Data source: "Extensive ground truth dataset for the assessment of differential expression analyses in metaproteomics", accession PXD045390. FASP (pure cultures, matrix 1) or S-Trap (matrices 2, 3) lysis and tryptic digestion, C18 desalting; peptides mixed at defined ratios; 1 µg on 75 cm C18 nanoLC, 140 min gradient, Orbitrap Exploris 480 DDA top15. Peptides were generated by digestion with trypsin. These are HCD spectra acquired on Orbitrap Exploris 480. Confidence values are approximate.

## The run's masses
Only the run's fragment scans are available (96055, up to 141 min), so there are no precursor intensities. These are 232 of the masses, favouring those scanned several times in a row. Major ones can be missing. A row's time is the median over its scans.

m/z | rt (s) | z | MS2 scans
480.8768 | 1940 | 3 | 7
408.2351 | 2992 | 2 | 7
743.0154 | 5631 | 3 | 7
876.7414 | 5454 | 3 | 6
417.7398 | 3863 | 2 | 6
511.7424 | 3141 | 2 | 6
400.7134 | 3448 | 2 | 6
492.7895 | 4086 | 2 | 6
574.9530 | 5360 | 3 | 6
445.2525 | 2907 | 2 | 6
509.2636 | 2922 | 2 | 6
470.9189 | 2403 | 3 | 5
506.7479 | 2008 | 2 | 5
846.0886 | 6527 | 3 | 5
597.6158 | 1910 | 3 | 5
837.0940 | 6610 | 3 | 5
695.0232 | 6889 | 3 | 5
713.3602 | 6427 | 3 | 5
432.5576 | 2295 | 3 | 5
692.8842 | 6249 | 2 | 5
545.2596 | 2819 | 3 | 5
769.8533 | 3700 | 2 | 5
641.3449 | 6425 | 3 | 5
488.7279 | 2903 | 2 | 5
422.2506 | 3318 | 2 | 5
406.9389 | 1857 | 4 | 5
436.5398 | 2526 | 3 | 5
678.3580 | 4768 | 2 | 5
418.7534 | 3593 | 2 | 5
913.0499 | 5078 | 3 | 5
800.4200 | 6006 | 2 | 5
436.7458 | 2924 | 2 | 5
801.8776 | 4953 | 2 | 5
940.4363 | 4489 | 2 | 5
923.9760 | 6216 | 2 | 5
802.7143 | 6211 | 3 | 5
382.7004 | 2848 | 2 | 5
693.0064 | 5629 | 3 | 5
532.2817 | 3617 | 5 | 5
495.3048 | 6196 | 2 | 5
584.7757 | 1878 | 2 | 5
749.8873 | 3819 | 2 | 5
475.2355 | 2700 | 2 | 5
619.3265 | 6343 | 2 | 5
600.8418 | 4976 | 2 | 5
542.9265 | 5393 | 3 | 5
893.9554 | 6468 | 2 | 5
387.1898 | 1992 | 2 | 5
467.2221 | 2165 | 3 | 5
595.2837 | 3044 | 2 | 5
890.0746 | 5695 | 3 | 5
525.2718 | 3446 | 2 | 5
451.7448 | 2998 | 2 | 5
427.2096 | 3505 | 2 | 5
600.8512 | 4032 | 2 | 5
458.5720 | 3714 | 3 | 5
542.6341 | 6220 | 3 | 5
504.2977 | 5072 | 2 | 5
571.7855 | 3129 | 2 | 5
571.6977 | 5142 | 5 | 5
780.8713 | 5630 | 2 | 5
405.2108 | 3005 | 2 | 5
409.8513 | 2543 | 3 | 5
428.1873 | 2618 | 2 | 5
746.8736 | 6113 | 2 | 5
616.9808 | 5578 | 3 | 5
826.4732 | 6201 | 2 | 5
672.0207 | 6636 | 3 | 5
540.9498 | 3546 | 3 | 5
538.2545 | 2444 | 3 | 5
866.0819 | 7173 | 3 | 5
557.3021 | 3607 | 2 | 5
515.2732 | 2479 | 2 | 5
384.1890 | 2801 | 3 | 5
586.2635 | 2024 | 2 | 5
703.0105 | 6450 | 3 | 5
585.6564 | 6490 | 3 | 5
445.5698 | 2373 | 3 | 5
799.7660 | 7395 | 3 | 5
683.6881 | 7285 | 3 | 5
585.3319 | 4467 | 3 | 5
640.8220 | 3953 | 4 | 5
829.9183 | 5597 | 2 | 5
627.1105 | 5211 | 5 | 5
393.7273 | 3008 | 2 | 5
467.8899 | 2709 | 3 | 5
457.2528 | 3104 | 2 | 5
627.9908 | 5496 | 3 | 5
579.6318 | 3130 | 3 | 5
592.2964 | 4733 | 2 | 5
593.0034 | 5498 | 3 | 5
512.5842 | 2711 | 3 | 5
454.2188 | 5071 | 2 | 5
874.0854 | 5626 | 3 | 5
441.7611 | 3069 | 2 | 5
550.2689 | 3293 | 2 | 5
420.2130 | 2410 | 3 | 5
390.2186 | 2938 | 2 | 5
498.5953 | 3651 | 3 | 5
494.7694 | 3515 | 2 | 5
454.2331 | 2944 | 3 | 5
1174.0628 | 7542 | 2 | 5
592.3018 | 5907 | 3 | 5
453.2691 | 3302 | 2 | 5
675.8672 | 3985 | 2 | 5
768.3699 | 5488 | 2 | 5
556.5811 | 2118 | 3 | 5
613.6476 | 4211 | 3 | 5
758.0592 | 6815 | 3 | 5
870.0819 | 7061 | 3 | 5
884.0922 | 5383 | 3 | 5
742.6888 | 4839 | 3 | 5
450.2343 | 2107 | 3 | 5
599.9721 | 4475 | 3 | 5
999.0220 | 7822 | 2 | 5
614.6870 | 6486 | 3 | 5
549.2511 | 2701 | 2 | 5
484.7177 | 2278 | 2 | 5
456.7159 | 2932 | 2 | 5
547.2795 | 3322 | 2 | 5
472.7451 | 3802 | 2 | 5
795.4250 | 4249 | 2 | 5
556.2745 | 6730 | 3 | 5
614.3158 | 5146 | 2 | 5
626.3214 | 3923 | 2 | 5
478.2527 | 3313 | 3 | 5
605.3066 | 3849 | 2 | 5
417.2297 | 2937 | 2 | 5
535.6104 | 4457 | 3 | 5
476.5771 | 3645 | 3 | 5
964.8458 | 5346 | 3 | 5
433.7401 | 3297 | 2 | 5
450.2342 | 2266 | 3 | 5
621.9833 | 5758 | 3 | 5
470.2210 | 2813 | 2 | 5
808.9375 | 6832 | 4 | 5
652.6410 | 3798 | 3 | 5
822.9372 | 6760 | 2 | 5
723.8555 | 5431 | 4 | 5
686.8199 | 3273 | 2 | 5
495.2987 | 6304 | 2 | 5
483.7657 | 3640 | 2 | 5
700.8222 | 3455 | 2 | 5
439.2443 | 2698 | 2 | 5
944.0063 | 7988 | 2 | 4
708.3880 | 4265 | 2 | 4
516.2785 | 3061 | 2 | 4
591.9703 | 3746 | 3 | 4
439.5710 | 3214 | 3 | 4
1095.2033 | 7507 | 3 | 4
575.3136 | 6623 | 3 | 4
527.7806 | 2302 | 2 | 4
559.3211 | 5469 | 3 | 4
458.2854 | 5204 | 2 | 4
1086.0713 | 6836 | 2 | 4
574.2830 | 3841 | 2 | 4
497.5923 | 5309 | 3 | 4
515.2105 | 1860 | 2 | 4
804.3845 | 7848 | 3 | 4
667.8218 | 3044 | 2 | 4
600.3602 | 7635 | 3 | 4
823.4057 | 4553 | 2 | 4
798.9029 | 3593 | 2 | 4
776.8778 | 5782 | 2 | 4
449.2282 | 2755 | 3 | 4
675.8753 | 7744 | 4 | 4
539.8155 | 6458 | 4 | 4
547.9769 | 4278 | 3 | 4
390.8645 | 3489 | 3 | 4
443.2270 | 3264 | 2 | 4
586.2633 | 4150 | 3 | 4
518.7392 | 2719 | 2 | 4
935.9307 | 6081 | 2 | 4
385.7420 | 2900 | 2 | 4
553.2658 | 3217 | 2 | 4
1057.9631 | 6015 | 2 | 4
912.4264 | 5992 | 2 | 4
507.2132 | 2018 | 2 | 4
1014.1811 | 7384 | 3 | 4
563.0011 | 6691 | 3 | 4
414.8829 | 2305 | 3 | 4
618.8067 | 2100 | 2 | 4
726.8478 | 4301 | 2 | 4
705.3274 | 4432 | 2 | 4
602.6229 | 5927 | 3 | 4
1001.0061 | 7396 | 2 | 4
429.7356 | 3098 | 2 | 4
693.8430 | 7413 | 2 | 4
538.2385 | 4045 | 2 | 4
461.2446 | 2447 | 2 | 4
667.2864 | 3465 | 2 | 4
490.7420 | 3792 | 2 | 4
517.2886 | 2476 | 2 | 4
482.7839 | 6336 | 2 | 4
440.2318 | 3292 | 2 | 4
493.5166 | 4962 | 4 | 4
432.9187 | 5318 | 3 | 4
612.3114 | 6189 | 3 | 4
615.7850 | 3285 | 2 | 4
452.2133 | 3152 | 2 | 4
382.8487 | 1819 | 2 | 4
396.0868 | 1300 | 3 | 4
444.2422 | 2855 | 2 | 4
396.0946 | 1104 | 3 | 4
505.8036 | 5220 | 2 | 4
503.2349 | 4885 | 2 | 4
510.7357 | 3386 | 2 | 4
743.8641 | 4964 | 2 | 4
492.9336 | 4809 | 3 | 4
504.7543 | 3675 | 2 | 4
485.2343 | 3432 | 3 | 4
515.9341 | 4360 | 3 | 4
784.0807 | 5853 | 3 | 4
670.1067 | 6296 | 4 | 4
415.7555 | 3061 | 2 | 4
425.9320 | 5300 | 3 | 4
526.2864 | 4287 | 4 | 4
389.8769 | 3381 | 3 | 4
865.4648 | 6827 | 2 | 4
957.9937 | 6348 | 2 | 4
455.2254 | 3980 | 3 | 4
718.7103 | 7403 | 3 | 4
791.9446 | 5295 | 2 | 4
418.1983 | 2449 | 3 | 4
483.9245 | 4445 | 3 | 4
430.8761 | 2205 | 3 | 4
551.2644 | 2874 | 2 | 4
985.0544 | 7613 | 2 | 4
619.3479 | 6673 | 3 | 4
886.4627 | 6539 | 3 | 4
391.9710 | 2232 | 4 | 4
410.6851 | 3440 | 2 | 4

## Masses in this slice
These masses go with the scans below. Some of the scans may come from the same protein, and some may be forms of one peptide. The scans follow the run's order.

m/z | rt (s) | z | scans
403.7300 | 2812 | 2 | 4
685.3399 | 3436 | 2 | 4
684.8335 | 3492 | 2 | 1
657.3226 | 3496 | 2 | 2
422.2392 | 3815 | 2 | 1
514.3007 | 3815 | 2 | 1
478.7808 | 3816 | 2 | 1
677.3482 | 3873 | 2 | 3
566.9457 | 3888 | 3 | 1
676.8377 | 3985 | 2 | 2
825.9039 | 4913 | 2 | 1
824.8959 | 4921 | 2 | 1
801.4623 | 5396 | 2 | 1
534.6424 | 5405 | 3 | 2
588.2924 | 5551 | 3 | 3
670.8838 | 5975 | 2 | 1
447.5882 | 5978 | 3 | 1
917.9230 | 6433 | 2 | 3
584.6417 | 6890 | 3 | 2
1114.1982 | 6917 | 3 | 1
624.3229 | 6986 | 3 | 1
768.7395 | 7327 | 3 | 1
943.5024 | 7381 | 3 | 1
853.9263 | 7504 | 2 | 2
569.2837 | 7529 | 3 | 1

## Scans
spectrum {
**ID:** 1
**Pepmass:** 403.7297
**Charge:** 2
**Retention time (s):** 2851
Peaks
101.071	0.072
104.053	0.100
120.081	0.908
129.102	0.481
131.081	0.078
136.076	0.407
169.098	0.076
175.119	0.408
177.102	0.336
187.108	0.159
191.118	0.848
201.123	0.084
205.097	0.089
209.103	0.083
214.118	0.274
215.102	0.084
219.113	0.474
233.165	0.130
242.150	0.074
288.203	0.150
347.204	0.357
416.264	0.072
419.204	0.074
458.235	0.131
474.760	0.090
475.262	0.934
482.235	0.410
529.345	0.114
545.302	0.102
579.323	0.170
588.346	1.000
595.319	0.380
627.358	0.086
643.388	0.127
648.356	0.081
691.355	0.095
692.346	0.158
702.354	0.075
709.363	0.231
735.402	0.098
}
Top candidate: AFIQATR - confident, 99%
From: Thiamine pyrimidine synthase (RL4402, Q1MAZ6, Rhizobium johnstonii)
Matched peaks: Imm-Q = 101.07 | Imm-F = 120.08 | y1 = 175.12 | a2 = 191.12 | b2 = 219.11 | IQ internal = 242.15 | y3 = 347.20 | y4-NH3 = 458.24 | y4 = 475.26 | y5 = 588.35

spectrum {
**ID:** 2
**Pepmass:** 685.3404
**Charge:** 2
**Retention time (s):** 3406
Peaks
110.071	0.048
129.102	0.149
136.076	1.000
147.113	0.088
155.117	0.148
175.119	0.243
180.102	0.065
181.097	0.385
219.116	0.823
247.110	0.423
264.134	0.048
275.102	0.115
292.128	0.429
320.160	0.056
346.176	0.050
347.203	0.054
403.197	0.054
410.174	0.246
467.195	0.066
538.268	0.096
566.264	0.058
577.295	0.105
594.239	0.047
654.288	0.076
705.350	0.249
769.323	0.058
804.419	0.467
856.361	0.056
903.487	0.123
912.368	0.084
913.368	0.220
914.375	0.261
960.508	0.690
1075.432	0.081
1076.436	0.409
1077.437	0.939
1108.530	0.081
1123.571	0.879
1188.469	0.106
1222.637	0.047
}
Top candidate: M[Oxidation]VYGVVQTETAR - confident, 99%
From: Thiamine pyrimidine synthase (RL4402, Q1MAZ6, Rhizobium johnstonii)
Matched peaks: Imm-Y = 136.08 | y1 = 175.12 | a2 = 219.12 | b2 = 247.11 | VYG internal = 320.16 | b3-CH4SO = 346.18 | y3 = 347.20 | b4-CH4SO = 403.20 | b3 = 410.17 | b4 = 467.20 | a5 = 538.27 | b5 = 566.26 | y5 = 577.30 | y6 = 705.35 | y7 = 804.42 | y8 = 903.49 | y9 = 960.51 | y10 = 1123.57 | y11 = 1222.64

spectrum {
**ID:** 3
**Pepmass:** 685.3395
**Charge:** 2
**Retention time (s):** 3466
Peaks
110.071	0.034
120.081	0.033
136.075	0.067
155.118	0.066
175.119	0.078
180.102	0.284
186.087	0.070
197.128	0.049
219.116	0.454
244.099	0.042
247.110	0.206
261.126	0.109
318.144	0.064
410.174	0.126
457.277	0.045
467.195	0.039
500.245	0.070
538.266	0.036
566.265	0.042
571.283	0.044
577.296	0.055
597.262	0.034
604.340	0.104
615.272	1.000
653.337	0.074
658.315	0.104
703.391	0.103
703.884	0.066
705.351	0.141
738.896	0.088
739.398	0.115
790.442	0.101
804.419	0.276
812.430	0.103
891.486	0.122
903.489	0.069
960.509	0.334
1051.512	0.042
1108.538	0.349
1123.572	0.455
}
The same precursor as scan 2. Shared peaks include scan 2's b5, y1, y5, y6, y7, y8, y9 and y10.
Top candidate: M[Oxidation]VYGVVQTETAR - confident, 99%
From: Thiamine pyrimidine synthase (RL4402, Q1MAZ6, Rhizobium johnstonii)
Matched peaks: Imm-Y = 136.08 | y1 = 175.12 | a2 = 219.12 | b2 = 247.11 | b3 = 410.17 | b4 = 467.20 | a5 = 538.27 | b5 = 566.27 | y5 = 577.30 | y6 = 705.35 | y7 = 804.42 | y8 = 903.49 | y9 = 960.51 | y10 = 1123.57
Probably mixed in: LM[Oxidation]GC[Carbamidomethyl]TSVSQLTR, 2+, precursor 684.83. Ions: b2 = 261.13 | y5 = 604.34 | y7 = 790.44 | y8 = 891.49 | y9 = 1051.51 | y10 = 1108.54

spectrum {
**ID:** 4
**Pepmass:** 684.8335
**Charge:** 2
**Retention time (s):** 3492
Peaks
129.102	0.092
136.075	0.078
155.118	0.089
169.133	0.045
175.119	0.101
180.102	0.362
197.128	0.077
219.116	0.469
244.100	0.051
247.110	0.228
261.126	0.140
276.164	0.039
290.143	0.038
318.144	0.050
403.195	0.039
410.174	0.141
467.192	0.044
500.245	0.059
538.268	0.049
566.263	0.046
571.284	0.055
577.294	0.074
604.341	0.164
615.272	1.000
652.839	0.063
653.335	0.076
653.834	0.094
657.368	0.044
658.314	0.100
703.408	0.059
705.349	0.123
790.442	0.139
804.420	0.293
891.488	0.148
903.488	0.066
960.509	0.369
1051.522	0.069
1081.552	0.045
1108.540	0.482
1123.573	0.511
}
Top candidate: LM[Oxidation]GC[Carbamidomethyl]TSVSQLTR - confident, 99%
From: Lactate dehydrogenase (lldD3, Q1MM67, Rhizobium johnstonii)
Matched peaks: y1 = 175.12 | b2-CH4SO = 197.13 | b2 = 261.13 | y2 = 276.16 | b3 = 318.14 | y5 = 604.34 | y6 = 703.41 | y7 = 790.44 | y8 = 891.49 | y9 = 1051.52 | y10 = 1108.54
Probably mixed in: M[Oxidation]VYGVVQTETAR, 2+, precursor 685.34. Ions: b2 = 247.11 | b3 = 410.17 | b4 = 467.19 | b5 = 566.26 | y5 = 577.29 | y6 = 705.35 | y7 = 804.42 | y8 = 903.49 | y9 = 960.51 | y10 = 1123.57

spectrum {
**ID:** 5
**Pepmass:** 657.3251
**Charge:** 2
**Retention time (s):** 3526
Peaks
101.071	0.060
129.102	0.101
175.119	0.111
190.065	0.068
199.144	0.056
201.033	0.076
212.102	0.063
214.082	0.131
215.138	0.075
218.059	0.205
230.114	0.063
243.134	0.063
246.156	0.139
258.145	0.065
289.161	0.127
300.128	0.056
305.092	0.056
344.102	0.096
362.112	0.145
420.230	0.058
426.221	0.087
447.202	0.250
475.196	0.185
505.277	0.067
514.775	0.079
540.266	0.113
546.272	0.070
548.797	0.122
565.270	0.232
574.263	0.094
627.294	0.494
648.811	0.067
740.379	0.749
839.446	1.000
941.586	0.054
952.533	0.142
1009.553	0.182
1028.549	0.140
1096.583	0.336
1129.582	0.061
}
Top candidate: GC[Carbamidomethyl]SGIVLSNHGGR - confident, 99%
From: Lactate dehydrogenase (lldD3, Q1MM67, Rhizobium johnstonii)
Matched peaks: y1 = 175.12 | a2 = 190.07 | b2 = 218.06 | SGI internal = 258.15 | y3 = 289.16 | b3 = 305.09 | b4-H2O = 344.10 | b4 = 362.11 | y8++ = 420.23 | y4 = 426.22 | a5 = 447.20 | b5 = 475.20 | y10++ = 505.28 | y5 = 540.27 | a6 = 546.27 | y11++ = 548.80 | b6 = 574.26 | y6 = 627.29 | precursor-NH3++ = 648.81 | y7 = 740.38 | y8 = 839.45 | y9 = 952.53 | y10 = 1009.55 | y11 = 1096.58

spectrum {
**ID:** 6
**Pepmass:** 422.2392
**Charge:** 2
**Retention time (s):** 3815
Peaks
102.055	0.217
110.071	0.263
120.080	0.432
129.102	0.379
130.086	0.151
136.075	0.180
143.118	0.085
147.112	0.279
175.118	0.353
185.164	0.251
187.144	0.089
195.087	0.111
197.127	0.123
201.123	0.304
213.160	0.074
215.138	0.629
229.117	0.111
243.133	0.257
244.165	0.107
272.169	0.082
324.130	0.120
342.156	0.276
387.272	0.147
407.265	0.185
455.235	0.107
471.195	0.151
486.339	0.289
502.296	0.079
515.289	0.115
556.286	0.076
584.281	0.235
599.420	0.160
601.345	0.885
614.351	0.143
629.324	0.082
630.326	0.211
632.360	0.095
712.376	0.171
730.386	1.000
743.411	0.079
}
Top candidate: IEGHFLK - confident, 98%
From: Thiamine pyrimidine synthase (RL4402, Q1MAZ6, Rhizobium johnstonii)
Matched peaks: Imm-E = 102.06 | Imm-H = 110.07 | Imm-F = 120.08 | y1-H2O = 129.10 | y1-NH3 = 130.09 | y1 = 147.11 | GH internal = 195.09 | a2 = 215.14 | b2 = 243.13 | EGH internal = 324.13 | GHF internal = 342.16 | y3 = 407.27 | GHFL internal = 455.24 | EGHF internal = 471.20 | a5 = 556.29 | b5 = 584.28 | y5 = 601.35 | y6-H2O = 712.38 | y6 = 730.39

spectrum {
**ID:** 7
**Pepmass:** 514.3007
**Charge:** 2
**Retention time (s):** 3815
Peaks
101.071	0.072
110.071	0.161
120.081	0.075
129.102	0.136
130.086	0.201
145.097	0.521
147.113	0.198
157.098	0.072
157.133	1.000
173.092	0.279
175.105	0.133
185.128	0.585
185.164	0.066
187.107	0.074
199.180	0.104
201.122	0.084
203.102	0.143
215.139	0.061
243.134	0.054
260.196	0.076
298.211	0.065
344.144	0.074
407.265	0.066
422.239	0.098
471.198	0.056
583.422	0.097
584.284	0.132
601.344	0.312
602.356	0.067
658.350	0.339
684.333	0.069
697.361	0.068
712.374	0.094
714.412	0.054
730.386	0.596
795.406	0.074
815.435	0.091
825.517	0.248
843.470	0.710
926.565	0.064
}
Relative to scan 6, this peptide measures about 184.12 Da heavier. Shared peaks include scan 6's y1, y3, y5 and y6.
Top candidate: ALIEGHFLK - confident, 99%
From: Thiamine pyrimidine synthase (RL4402, Q1MAZ6, Rhizobium johnstonii)
Matched peaks: Imm-H = 110.07 | Imm-F = 120.08 | y1-H2O = 129.10 | y1-NH3 = 130.09 | y1 = 147.11 | a2 = 157.13 | b2 = 185.13 | IE-CO internal = 215.14 | IE internal = 243.13 | y2 = 260.20 | b3 = 298.21 | y3 = 407.27 | y7++ = 422.24 | EGHF internal = 471.20 | y5 = 601.34 | y6-H2O = 712.37 | y6 = 730.39 | y7 = 843.47

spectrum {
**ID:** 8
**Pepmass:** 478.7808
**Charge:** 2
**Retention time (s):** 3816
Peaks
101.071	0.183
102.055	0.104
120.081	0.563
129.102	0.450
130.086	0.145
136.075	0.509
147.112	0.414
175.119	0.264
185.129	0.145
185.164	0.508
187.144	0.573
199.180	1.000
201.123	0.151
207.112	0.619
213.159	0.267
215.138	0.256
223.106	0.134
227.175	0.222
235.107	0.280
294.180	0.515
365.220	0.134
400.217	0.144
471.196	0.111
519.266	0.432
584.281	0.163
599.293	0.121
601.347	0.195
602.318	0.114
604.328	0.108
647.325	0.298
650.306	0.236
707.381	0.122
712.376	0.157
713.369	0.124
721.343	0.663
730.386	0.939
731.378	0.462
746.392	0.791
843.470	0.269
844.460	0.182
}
Compared with scan 7, the neutral mass is about 71.04 Da lighter. Recurring here: that scan's y1, y5, y6 and y7. Shifted by that mass: that scan's b3 to 227.18 (b2 here).
Top candidate: LIEGHFLK - confident, 98%
From: Thiamine pyrimidine synthase (RL4402, Q1MAZ6, Rhizobium johnstonii)
Matched peaks: Imm-E = 102.06 | Imm-F = 120.08 | y1-H2O = 129.10 | y1-NH3 = 130.09 | y1 = 147.11 | a2 = 199.18 | b2 = 227.18 | EGHF internal = 471.20 | y5 = 601.35 | y6-H2O = 712.38 | y6 = 730.39 | y7 = 843.47

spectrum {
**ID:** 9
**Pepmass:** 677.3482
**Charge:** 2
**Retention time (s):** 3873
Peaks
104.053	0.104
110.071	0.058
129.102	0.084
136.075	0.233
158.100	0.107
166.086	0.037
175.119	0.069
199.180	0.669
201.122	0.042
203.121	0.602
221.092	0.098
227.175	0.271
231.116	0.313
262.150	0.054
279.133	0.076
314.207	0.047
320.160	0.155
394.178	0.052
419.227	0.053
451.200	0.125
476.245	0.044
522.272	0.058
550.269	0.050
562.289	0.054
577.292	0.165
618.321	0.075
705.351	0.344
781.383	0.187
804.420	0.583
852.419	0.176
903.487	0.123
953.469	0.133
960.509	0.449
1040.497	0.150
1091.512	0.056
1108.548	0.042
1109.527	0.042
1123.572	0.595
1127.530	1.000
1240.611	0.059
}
Against scan 3, the neutral mass is about 15.98 Da lighter. Recurring here: that scan's y1, y5, y6, y7, y8, y9 and y10. Moved by the same mass: scan 3's b4 to 451.20, b5 to 550.27.
Top candidate: MVYGVVQTETAR - confident, 99%
From: Thiamine pyrimidine synthase (RL4402, Q1MAZ6, Rhizobium johnstonii)
Matched peaks: Imm-M = 104.05 | Imm-Y = 136.08 | y1 = 175.12 | a2 = 203.12 | YG internal = 221.09 | b2 = 231.12 | VYG internal = 320.16 | b3 = 394.18 | VYGV internal = 419.23 | b4 = 451.20 | y4 = 476.25 | a5 = 522.27 | b5 = 550.27 | y10++ = 562.29 | y5 = 577.29 | y6 = 705.35 | y7 = 804.42 | y8 = 903.49 | y9 = 960.51 | b10-NH3 = 1091.51 | y10 = 1123.57
Probably mixed in: IISSTAYNLESR, 2+, precursor 677.36. Ions: b2 = 227.18 | y2 = 262.15 | b3 = 314.21 | y5 = 618.32 | y6 = 781.38 | y7 = 852.42 | y8 = 953.47 | y9 = 1040.50 | y10 = 1127.53 | y11 = 1240.61

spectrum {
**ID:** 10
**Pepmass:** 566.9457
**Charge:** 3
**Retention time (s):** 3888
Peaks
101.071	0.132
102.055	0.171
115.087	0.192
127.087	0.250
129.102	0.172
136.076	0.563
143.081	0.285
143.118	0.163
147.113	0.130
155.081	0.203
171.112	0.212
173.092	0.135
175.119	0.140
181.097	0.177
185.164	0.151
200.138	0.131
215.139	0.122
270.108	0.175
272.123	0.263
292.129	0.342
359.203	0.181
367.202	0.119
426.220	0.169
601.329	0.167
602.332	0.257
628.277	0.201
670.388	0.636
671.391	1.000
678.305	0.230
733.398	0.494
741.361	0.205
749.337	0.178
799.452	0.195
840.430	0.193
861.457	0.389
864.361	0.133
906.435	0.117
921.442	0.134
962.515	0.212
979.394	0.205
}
Top candidate: AAEIGC[Carbamidomethyl]SGIVLSN[Deamidated]HGGR - probable, 90%
From: Lactate dehydrogenase (lldD3, Q1MM67, Rhizobium johnstonii)
Matched peaks: Imm-E = 102.06 | a2 = 115.09 | b2 = 143.08 | y1 = 175.12 | b3 = 272.12 | y4 = 426.22 | y6 = 628.28 | y7 = 741.36 | y8 = 840.43

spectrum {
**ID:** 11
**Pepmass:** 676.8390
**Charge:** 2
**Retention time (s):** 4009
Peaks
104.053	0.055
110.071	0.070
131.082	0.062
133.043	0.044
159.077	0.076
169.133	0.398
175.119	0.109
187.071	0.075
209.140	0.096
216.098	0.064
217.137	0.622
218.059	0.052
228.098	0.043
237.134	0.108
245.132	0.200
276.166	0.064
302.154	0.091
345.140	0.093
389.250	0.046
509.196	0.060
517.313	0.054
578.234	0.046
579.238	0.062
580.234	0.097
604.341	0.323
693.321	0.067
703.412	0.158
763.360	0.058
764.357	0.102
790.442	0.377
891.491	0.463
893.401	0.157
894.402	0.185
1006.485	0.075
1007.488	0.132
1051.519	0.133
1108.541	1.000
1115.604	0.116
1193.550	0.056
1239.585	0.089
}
Relative to scan 4, the neutral mass is about 15.99 Da lighter. The peaks in common include scan 4's y1, y2, y5, y6, y7, y8, y9 and y10. Shifted by that mass: that scan's b2 to 245.13, b3 to 302.15.
Top candidate: LMGC[Carbamidomethyl]TSVSQLTR - confident, 99%
From: Lactate dehydrogenase (lldD3, Q1MM67, Rhizobium johnstonii)
Matched peaks: Imm-M = 104.05 | Imm-C(cam) = 133.04 | y1 = 175.12 | SQ internal = 216.10 | a2 = 217.14 | GC[Carbamidomethyl] internal = 218.06 | b2 = 245.13 | y2 = 276.17 | b3 = 302.15 | y3 = 389.25 | y4 = 517.31 | y5 = 604.34 | y6 = 703.41 | y7 = 790.44 | y8 = 891.49 | y9 = 1051.52 | y10 = 1108.54 | y11 = 1239.59

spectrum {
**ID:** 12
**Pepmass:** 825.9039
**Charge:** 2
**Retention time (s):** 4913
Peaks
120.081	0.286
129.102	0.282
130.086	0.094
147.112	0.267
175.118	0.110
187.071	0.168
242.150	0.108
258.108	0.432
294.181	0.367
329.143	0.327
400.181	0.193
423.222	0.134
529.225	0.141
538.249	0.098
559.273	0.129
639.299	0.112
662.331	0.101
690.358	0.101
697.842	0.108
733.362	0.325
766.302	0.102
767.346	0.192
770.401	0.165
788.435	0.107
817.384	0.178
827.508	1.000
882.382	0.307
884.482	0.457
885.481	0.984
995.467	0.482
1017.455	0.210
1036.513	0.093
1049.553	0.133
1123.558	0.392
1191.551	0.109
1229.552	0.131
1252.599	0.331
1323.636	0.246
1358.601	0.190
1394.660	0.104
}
Top candidate: SGIDDNYPPDTVLSR via the M+2 peak - possible, 55%; EGAGTVTSVGPGVEDFK via the M+1 peak - unlikely, 15%
More than one sequence is compatible with the scan.
From: Uncharacterized protein (RL1941, Q1MHX6, Rhizobium johnstonii), if the peptide is right
Matched peaks, taking the likeliest candidate: y1 = 175.12 | y7-NH3 = 770.40 | y8 = 884.48 | y8 isotope = 885.48

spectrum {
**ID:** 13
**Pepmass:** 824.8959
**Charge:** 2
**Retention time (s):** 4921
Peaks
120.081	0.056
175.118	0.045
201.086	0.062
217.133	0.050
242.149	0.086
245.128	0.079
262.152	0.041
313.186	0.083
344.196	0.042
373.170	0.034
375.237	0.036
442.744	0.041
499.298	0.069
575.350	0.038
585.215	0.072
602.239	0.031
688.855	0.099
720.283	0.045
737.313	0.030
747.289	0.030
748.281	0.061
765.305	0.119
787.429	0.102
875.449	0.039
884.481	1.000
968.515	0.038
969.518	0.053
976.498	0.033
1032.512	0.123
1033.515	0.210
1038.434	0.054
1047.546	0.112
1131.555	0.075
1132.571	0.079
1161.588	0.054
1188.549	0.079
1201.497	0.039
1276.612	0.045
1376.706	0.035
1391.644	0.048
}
Top candidate: SGIDDNYPPDTVLSR - confident, 99%
From: Uncharacterized protein (RL1941, Q1MHX6, Rhizobium johnstonii)
Matched peaks: y1 = 175.12 | y2 = 262.15 | b4 = 373.17 | y3 = 375.24 | y8++ = 442.74 | y5 = 575.35 | b6-NH3 = 585.22 | b6 = 602.24 | a7 = 737.31 | b7-H2O = 747.29 | b7-NH3 = 748.28 | b7 = 765.31 | y7 = 787.43 | y8 = 884.48 | y9 = 1047.55 | y10 = 1161.59 | y11 = 1276.61 | y12 = 1391.64

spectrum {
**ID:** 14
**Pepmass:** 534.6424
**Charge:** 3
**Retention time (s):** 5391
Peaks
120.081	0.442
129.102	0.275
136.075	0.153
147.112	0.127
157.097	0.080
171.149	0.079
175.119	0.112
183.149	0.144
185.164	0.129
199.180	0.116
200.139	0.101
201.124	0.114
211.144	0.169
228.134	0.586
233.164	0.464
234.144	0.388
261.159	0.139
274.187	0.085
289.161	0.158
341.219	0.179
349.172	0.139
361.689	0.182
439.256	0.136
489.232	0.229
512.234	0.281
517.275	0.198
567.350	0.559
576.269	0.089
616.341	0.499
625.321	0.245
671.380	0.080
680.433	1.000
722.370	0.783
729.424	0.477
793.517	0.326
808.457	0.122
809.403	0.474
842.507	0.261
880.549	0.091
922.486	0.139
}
Top candidate: KPLEVIISPLYDSK - confident, 99%
From: Uncharacterized protein (RL1941, Q1MHX6, Rhizobium johnstonii)
Matched peaks: y1-H2O = 129.10 | Imm-Y = 136.08 | y1 = 147.11 | PL-CO internal = 183.15 | IS internal = 201.12 | PL internal = 211.14 | y2 = 234.14 | y3 = 349.17 | y6++ = 361.69 | PLEV internal = 439.26 | PLYD internal = 489.23 | y4 = 512.23 | b5 = 567.35 | PLYDS internal = 576.27 | y5 = 625.32 | b6 = 680.43 | y6 = 722.37 | b7 = 793.52 | y7 = 809.40 | b8 = 880.55 | y8 = 922.49

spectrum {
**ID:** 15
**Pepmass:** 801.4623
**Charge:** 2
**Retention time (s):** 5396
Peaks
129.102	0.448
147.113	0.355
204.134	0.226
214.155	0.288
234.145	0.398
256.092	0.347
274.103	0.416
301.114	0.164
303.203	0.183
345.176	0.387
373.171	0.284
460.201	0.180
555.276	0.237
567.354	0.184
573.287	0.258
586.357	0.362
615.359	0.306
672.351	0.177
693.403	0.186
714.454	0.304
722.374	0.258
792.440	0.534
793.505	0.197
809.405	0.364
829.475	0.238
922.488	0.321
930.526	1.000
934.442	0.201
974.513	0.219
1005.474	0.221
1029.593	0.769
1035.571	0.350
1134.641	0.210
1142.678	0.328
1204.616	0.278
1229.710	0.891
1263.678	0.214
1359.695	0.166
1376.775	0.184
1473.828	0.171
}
Same neutral mass as scan 14, at another charge and at about the same time. The peaks in common include scan 14's b5, y1, y2, y6, y7 and y8.
Top candidate: KPLEVIISPLYDSK - confident, 99%
From: Uncharacterized protein (RL1941, Q1MHX6, Rhizobium johnstonii)
Matched peaks: y1-H2O = 129.10 | y1 = 147.11 | y2 = 234.15 | b5 = 567.35 | y6 = 722.37 | y7 = 809.41 | y8 = 922.49 | y9 = 1035.57 | y10 = 1134.64 | y11 = 1263.68 | y12 = 1376.78 | y13 = 1473.83

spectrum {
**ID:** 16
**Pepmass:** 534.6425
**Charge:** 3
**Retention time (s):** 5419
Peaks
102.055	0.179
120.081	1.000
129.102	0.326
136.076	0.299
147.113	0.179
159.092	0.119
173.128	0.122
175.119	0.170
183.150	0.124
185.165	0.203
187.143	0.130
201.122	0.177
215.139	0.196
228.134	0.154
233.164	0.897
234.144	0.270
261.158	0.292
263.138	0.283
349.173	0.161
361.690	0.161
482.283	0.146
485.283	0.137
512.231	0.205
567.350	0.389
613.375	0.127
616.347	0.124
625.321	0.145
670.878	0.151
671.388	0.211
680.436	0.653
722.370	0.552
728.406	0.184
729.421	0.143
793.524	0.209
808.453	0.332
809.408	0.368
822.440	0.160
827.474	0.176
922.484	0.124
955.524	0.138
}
The same precursor as scan 14 and at about the same time. The peaks in common include scan 14's y2, y3, y4, y5, y6, y6++, y7 and y8.
Top candidate: KPLEVIISPLYDSK - confident, 99%
From: Uncharacterized protein (RL1941, Q1MHX6, Rhizobium johnstonii)
Matched peaks: Imm-E = 102.06 | y1-H2O = 129.10 | Imm-Y = 136.08 | y1 = 147.11 | y2 = 234.14 | y3 = 349.17 | y6++ = 361.69 | y4 = 512.23 | b5 = 567.35 | y5 = 625.32 | b6 = 680.44 | y6 = 722.37 | b13++ = 728.41 | b7 = 793.52 | y7 = 809.41 | y8 = 922.48

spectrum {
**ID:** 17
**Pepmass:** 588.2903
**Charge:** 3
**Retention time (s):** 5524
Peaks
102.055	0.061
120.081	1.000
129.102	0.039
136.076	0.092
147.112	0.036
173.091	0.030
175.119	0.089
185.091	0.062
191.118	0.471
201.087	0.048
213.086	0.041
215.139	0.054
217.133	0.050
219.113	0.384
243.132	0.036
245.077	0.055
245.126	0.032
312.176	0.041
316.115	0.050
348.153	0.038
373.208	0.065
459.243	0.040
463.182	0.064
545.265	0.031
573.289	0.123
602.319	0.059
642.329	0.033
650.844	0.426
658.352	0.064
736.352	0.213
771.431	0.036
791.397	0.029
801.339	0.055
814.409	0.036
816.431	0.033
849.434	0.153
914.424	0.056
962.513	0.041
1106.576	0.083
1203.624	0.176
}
Top candidate: FAEDPPGSLLYNFHR - confident, 99%
From: Uncharacterized protein (RL1941, Q1MHX6, Rhizobium johnstonii)
Matched peaks: Imm-E = 102.06 | Imm-F = 120.08 | Imm-Y = 136.08 | AE-CO internal = 173.09 | y1 = 175.12 | DP-CO internal = 185.09 | a2 = 191.12 | AE internal = 201.09 | DP internal = 213.09 | b2 = 219.11 | ED internal = 245.08 | y2 = 312.18 | AED internal = 316.12 | b3 = 348.15 | y3 = 459.24 | b4 = 463.18 | y4 = 573.29 | y10++ = 602.32 | y11-NH3++ = 642.33 | y11++ = 650.84 | y5 = 736.35 | b8 = 801.34 | y6 = 849.43 | b9 = 914.42 | y7 = 962.51 | y9 = 1106.58 | y10 = 1203.62

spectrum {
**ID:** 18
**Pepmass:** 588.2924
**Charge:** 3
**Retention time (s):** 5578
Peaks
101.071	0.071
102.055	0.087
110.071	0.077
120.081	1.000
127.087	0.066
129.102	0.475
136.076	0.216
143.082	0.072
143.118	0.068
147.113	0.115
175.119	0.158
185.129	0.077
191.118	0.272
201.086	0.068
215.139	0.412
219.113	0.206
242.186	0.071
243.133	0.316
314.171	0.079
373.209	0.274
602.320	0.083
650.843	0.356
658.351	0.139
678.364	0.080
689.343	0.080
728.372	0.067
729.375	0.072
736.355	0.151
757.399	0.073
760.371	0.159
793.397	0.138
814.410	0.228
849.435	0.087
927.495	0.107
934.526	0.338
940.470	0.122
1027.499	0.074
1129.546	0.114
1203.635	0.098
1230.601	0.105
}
Same precursor as scan 17. Recurring here: that scan's b2, y1, y5, y6, y10, y10++ and y11++.
Top candidate: FAEDPPGSLLYNFHR - probable, 90%
From: Uncharacterized protein (RL1941, Q1MHX6, Rhizobium johnstonii)
Matched peaks: Imm-E = 102.06 | Imm-H = 110.07 | Imm-F = 120.08 | Imm-Y = 136.08 | y1 = 175.12 | a2 = 191.12 | AE internal = 201.09 | b2 = 219.11 | y10++ = 602.32 | y11++ = 650.84 | y5 = 736.36 | y6 = 849.44 | b10 = 1027.50 | y10 = 1203.64
Probably mixed in: LEAAFTSDLGGYDKFK, 3+, precursor 587.96. Ions: y1 = 147.11 | b2 = 243.13 | b3 = 314.17 | y7 = 814.41 | y8 = 927.50 | y10 = 1129.55 | y11 = 1230.60

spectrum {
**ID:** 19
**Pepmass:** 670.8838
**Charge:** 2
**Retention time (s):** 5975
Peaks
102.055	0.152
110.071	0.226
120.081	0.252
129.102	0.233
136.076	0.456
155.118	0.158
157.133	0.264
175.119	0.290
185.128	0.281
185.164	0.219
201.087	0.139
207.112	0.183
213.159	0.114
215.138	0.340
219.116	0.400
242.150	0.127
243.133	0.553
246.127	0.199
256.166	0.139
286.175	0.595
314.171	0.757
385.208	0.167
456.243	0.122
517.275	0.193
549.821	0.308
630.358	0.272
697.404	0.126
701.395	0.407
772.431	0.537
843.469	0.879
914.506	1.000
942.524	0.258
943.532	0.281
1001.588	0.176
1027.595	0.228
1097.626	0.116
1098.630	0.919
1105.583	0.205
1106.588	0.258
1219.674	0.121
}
Top candidate: LEALAAAALAEAAR - confident, 99%
From: Uncharacterized protein (RL1941, Q1MHX6, Rhizobium johnstonii)
Matched peaks: Imm-E = 102.06 | AL-CO internal = 157.13 | y1 = 175.12 | AL internal = 185.13 | EA internal = 201.09 | a2 = 215.14 | b2 = 243.13 | ALA internal = 256.17 | a3 = 286.18 | b3 = 314.17 | EALA internal = 385.21 | y5 = 517.28 | y12++ = 549.82 | y6 = 630.36 | y7 = 701.40 | y8 = 772.43 | y9 = 843.47 | y10 = 914.51 | y11 = 1027.60 | y12 = 1098.63

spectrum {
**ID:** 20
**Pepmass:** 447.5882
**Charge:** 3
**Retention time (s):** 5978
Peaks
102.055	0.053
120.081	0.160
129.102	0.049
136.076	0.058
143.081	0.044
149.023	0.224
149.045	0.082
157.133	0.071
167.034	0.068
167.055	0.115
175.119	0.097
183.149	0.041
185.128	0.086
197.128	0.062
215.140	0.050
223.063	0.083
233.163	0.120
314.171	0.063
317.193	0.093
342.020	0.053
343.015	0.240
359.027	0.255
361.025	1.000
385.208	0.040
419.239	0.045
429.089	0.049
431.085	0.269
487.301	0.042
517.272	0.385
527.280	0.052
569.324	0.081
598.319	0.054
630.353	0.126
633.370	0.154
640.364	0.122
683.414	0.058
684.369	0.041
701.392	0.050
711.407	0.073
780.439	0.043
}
The same neutral mass as scan 19, in a different charge state and at about the same time. Shared peaks include scan 19's b3, y1, y5, y6 and y7.
Top candidate: LEALAAAALAEAAR - confident, 98%
From: Uncharacterized protein (RL1941, Q1MHX6, Rhizobium johnstonii)
Matched peaks: Imm-E = 102.06 | y1 = 175.12 | a2 = 215.14 | b3 = 314.17 | y3 = 317.19 | EALA internal = 385.21 | y5 = 517.27 | b6 = 569.32 | y6 = 630.35 | b7 = 640.36 | y7-NH3 = 684.37 | y7 = 701.39 | b8 = 711.41

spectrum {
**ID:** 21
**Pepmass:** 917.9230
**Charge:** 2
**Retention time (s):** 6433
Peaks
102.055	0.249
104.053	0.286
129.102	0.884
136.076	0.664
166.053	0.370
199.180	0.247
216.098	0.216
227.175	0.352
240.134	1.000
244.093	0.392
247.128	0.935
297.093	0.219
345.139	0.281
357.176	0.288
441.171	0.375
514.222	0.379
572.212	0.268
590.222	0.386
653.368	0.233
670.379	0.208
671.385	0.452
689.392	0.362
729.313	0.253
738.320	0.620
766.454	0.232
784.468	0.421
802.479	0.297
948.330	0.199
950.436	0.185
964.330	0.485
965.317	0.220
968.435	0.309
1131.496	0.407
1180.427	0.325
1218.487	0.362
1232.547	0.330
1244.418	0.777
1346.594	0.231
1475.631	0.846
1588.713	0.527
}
Top candidate: EKPDFSTYYTNELLD - probable, 90%
From: Thiamine pyrimidine synthase (RL4402, Q1MAZ6, Rhizobium johnstonii)
Matched peaks: a1 = 102.06 | Imm-Y = 136.08 | LL-CO internal = 199.18 | TN internal = 216.10 | LL internal = 227.18 | b2-H2O = 240.13 | NE internal = 244.09 | y2 = 247.13 | TNE internal = 345.14 | NEL internal = 357.18 | b12-H2O++ = 729.31 | b12++ = 738.32 | b8 = 968.44 | b9 = 1131.50 | b10 = 1232.55 | b11 = 1346.59 | b12 = 1475.63 | b13 = 1588.71

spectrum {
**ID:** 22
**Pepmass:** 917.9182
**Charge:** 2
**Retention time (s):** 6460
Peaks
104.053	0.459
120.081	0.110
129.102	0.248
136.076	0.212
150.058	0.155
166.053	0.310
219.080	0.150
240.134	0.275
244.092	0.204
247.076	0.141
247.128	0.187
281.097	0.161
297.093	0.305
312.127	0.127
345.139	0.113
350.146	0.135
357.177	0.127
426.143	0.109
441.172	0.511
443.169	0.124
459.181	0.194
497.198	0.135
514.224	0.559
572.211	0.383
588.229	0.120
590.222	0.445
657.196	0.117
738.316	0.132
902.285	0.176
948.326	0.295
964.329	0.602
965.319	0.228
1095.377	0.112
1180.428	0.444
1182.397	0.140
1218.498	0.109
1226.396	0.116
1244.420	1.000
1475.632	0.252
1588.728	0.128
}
The same precursor as scan 21 and at about the same time. Recurring here: scan 21's b12, b12++, b13 and y2.
Top candidate: EKPDFSTYYTNELLD - possible, 60%
From: Thiamine pyrimidine synthase (RL4402, Q1MAZ6, Rhizobium johnstonii), if the peptide is right
Matched peaks: Imm-F = 120.08 | Imm-Y = 136.08 | b2-H2O = 240.13 | y2 = 247.13 | b12++ = 738.32 | b12 = 1475.63 | b13 = 1588.73
Probably mixed in: ESAGGGMPGGMGGMGGMDMM[Oxidation], 2+, precursor 917.32. Ions: y1 = 166.05 | y2 = 297.09 | b4 = 345.14 | b6 = 459.18 | b7 = 590.22 | y9 = 902.29 | y13 = 1244.42

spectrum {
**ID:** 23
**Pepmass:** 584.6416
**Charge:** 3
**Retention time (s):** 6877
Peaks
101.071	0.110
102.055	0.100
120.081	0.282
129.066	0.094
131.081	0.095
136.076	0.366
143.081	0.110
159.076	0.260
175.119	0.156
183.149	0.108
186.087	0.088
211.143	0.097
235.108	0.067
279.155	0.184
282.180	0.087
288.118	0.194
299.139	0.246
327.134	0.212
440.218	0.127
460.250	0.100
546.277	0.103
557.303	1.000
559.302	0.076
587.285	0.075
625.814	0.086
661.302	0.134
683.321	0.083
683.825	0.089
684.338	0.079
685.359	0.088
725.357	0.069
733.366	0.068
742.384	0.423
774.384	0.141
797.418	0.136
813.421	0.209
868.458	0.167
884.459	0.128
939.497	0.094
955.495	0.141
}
Top candidate: YYLFPLAAAGQPGVER - confident, 99%
From: Lactate dehydrogenase (lldD3, Q1MM67, Rhizobium johnstonii)
Matched peaks: Imm-Q = 101.07 | Imm-E = 102.06 | Imm-F = 120.08 | AG internal = 129.07 | Imm-Y = 136.08 | AA internal = 143.08 | y1 = 175.12 | PL-CO internal = 183.15 | GQ internal = 186.09 | PL internal = 211.14 | y5++ = 279.16 | PLA internal = 282.18 | a2 = 299.14 | b2 = 327.13 | b3 = 440.22 | y4 = 460.25 | y5 = 557.30 | b4 = 587.29 | b5 = 684.34 | y6 = 685.36 | y7-NH3 = 725.36 | y7 = 742.38 | b6 = 797.42 | y8 = 813.42 | b7 = 868.46 | y9 = 884.46 | b8 = 939.50 | y10 = 955.50
Probably mixed in: TGEVDFDTLLDHFSR, 3+, precursor 584.61. Ions: b2 = 159.08 | b3 = 288.12 | y4 = 546.28 | y5 = 661.30 | y6 = 774.38

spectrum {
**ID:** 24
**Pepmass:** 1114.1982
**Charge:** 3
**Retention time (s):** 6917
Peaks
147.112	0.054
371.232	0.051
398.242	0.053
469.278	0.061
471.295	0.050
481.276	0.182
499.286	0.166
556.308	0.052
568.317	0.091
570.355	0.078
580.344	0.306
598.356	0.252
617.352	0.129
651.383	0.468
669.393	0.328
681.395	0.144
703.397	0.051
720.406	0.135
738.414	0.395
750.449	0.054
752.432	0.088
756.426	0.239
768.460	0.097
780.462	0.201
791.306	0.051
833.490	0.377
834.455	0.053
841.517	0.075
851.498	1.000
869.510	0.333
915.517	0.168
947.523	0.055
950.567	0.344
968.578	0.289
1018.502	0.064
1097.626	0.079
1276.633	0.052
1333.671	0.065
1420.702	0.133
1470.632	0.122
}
Top candidate: GYAYSVDHPDEAC[Carbamidomethyl]DLLISGSNGALMNTELVK via the M+1 peak - possible, 60%
From: Thiamine pyrimidine synthase (RL4402, Q1MAZ6, Rhizobium johnstonii), if the peptide is right
Matched peaks: y1 = 147.11 | y6 = 703.40 | y8 = 947.52 | y12 = 1276.63 | y13 = 1333.67 | y14 = 1420.70

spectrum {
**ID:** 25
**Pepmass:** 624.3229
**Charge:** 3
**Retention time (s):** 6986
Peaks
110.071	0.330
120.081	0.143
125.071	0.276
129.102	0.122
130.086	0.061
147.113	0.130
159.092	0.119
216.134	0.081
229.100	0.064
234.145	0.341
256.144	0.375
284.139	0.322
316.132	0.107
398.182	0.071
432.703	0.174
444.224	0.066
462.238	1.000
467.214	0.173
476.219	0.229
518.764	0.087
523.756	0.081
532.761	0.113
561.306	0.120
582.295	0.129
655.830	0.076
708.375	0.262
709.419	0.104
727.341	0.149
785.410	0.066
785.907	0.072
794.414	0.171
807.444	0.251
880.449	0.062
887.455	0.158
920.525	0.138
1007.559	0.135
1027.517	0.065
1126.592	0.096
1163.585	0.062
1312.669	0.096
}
Top candidate: no confident match

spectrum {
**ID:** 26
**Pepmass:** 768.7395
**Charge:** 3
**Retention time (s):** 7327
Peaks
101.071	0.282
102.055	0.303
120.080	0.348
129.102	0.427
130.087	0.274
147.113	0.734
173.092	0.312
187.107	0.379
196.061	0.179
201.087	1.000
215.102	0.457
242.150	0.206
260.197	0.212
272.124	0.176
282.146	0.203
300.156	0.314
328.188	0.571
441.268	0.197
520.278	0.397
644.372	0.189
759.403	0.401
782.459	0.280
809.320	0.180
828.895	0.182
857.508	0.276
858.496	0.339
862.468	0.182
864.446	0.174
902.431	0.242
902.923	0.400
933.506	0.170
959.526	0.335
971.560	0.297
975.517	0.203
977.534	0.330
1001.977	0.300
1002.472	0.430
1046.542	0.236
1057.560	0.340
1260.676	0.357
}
Top candidate: AEALGSFLMENGILVDANGAALK - probable, 90%
From: Thiamine pyrimidine synthase (RL4402, Q1MAZ6, Rhizobium johnstonii)
Matched peaks: Imm-E = 102.06 | Imm-F = 120.08 | y1-H2O = 129.10 | y1-NH3 = 130.09 | y1 = 147.11 | a2 = 173.09 | b2 = 201.09 | ALG internal = 242.15 | y2 = 260.20 | b3 = 272.12 | LVD internal = 328.19 | ILVD internal = 441.27 | y7 = 644.37 | y8 = 759.40 | y10 = 971.56

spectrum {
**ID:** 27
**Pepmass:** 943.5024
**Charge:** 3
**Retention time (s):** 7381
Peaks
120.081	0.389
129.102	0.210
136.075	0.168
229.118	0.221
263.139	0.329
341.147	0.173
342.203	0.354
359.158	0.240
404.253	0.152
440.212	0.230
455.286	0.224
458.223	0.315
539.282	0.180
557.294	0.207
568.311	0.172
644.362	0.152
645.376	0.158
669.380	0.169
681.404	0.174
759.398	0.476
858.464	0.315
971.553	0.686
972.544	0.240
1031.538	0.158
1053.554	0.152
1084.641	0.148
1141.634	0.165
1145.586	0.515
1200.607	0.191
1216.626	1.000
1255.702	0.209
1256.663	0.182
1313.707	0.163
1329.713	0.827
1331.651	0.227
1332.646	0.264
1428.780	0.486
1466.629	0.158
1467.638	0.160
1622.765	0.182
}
Compared with scan 26, the neutral mass is about 524.29 Da heavier. Shared peaks include scan 26's y7, y8 and y10.
Top candidate: LDPAKAEALGSFLMENGILVDANGAALK - probable, 90%
From: Thiamine pyrimidine synthase (RL4402, Q1MAZ6, Rhizobium johnstonii)
Matched peaks: Imm-F = 120.08 | y1-H2O = 129.10 | b2 = 229.12 | PAKAEA internal = 568.31 | y7 = 644.36 | y8 = 759.40 | y9 = 858.46 | y10 = 971.55 | b11 = 1053.55 | y11 = 1084.64 | b12 = 1200.61 | y24++ = 1216.63 | y13 = 1255.70 | b13 = 1313.71
Probably mixed in: ETGAVVLANADLAAWLGSK, 2+, precursor 943.51. Ions: b4 = 359.16 | y4 = 404.25 | b5 = 458.22 | b6 = 557.29 | y11 = 1145.59 | y13 = 1329.71 | y14 = 1428.78

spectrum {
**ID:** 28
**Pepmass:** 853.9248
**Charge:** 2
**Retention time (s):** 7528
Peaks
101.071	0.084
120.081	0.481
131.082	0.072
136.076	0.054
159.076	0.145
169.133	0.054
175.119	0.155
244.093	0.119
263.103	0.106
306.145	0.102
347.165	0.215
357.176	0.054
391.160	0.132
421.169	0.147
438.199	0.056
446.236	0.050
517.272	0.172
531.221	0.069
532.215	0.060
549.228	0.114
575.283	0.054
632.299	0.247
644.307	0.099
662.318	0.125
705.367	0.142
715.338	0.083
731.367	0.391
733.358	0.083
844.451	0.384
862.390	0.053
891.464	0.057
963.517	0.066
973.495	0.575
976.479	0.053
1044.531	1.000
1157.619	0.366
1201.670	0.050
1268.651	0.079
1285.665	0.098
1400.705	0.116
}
Top candidate: SAFDQLAEIVDAVGDR via the M+1 peak - confident, 99%
From: Lactate dehydrogenase (lldD3, Q1MM67, Rhizobium johnstonii)
Matched peaks: Imm-Q = 101.07 | Imm-F = 120.08 | a2 = 131.08 | b2 = 159.08 | y1 = 175.12 | DQ internal = 244.09 | FD internal = 263.10 | b3 = 306.15 | y3 = 347.17 | DQL internal = 357.18 | FDQ internal = 391.16 | b4 = 421.17 | y4 = 446.24 | y5 = 517.27 | b5-H2O = 531.22 | b5 = 549.23 | y6 = 632.30 | b6-H2O = 644.31 | b6 = 662.32 | b7-H2O = 715.34 | y7 = 731.37 | b7 = 733.36 | y8 = 844.45 | b8 = 862.39 | y9 = 973.50 | y10 = 1044.53 | y11 = 1157.62 | y12-NH3 = 1268.65 | y12 = 1285.67 | y13 = 1400.71

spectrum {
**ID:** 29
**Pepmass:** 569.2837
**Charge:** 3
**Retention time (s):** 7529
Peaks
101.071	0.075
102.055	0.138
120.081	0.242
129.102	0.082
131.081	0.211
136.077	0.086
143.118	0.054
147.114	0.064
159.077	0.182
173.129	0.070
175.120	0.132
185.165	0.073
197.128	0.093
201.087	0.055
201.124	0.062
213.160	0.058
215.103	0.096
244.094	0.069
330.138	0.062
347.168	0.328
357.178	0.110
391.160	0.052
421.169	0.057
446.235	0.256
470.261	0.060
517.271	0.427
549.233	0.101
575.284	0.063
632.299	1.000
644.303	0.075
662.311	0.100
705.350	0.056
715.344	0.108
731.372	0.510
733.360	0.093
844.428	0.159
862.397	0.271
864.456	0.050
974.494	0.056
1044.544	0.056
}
Top candidate: SAFDQLAEIVDAVGDR - confident, 99%
From: Lactate dehydrogenase (lldD3, Q1MM67, Rhizobium johnstonii)
Matched peaks: Imm-Q = 101.07 | Imm-E = 102.06 | Imm-F = 120.08 | a2 = 131.08 | b2 = 159.08 | y1 = 175.12 | IV-CO internal = 185.17 | AE internal = 201.09 | IV internal = 213.16 | VD internal = 215.10 | DQ internal = 244.09 | y3-NH3 = 330.14 | y3 = 347.17 | y7-H2O++ = 357.18 | FDQ internal = 391.16 | b4 = 421.17 | y4 = 446.24 | y5 = 517.27 | b5 = 549.23 | y6 = 632.30 | b6-H2O = 644.30 | b6 = 662.31 | b7-H2O = 715.34 | y7 = 731.37 | b7 = 733.36 | b8 = 862.40 | y10 = 1044.54

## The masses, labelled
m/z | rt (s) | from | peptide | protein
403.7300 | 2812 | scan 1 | AFIQATR | Thiamine pyrimidine synthase (Q1MAZ6)
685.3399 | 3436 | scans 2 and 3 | M[Oxidation]VYGVVQTETAR | Thiamine pyrimidine synthase (Q1MAZ6)
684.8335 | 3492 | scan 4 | LM[Oxidation]GC[Carbamidomethyl]TSVSQLTR | lldD3
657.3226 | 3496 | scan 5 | GC[Carbamidomethyl]SGIVLSNHGGR | lldD3
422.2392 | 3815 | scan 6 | IEGHFLK | Thiamine pyrimidine synthase (Q1MAZ6)
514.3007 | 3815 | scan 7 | ALIEGHFLK | Thiamine pyrimidine synthase (Q1MAZ6)
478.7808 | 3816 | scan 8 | LIEGHFLK | Thiamine pyrimidine synthase (Q1MAZ6)
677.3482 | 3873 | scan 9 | MVYGVVQTETAR | Thiamine pyrimidine synthase (Q1MAZ6)
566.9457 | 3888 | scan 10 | AAEIGC[Carbamidomethyl]SGIVLSN[Deamidated]HGGR | lldD3
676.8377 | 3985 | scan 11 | LMGC[Carbamidomethyl]TSVSQLTR | lldD3
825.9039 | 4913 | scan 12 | SGIDDNYPPDTVLSR via the M+2 peak (uncertain) | Uncharacterized protein (Q1MHX6), if the peptide is right
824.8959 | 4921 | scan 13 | SGIDDNYPPDTVLSR | Uncharacterized protein (Q1MHX6)
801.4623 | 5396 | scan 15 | KPLEVIISPLYDSK | Uncharacterized protein (Q1MHX6)
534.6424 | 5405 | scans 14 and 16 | KPLEVIISPLYDSK | Uncharacterized protein (Q1MHX6)
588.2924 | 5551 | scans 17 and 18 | FAEDPPGSLLYNFHR | Uncharacterized protein (Q1MHX6)
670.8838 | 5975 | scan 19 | LEALAAAALAEAAR | Uncharacterized protein (Q1MHX6)
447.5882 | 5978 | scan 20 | LEALAAAALAEAAR | Uncharacterized protein (Q1MHX6)
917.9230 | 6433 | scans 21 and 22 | EKPDFSTYYTNELLD | Thiamine pyrimidine synthase (Q1MAZ6)
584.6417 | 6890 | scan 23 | YYLFPLAAAGQPGVER | lldD3
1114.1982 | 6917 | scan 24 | GYAYSVDHPDEAC[Carbamidomethyl]DLLISGSNGALMNTELVK via the M+1 peak (uncertain) | Thiamine pyrimidine synthase (Q1MAZ6), if the peptide is right
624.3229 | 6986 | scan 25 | unknown | -
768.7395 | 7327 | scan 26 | AEALGSFLMENGILVDANGAALK | Thiamine pyrimidine synthase (Q1MAZ6)
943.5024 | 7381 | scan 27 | LDPAKAEALGSFLMENGILVDANGAALK | Thiamine pyrimidine synthase (Q1MAZ6)
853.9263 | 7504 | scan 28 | SAFDQLAEIVDAVGDR via the M+1 peak | lldD3
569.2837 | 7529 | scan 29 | SAFDQLAEIVDAVGDR | lldD3

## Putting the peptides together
- Scans 1, 2, 3, 6, 7, 8, 9, 21, 26 and 27: 8 peptides of Thiamine pyrimidine synthase (RL4402, Q1MAZ6, Rhizobium johnstonii). These scans cover residues 104-115, 234-240, 277-285 and 294-336 of its 336 residues. Scans 22 and 24 may belong here too.
- Scans 4, 5, 10, 11, 23, 28 and 29: 5 peptides of Lactate dehydrogenase (lldD3, Q1MM67, Rhizobium johnstonii). These scans cover residues 265-281, 288-303, 334-349 and 364-375 of its 382 residues.
- Scans 13, 14, 15, 16, 17, 18, 19 and 20: 4 peptides of Uncharacterized protein (RL1941, Q1MHX6, Rhizobium johnstonii). These scans cover residues 13-26, 59-73, 110-124 and 139-152 of its 172 residues. Scan 12 may belong here too.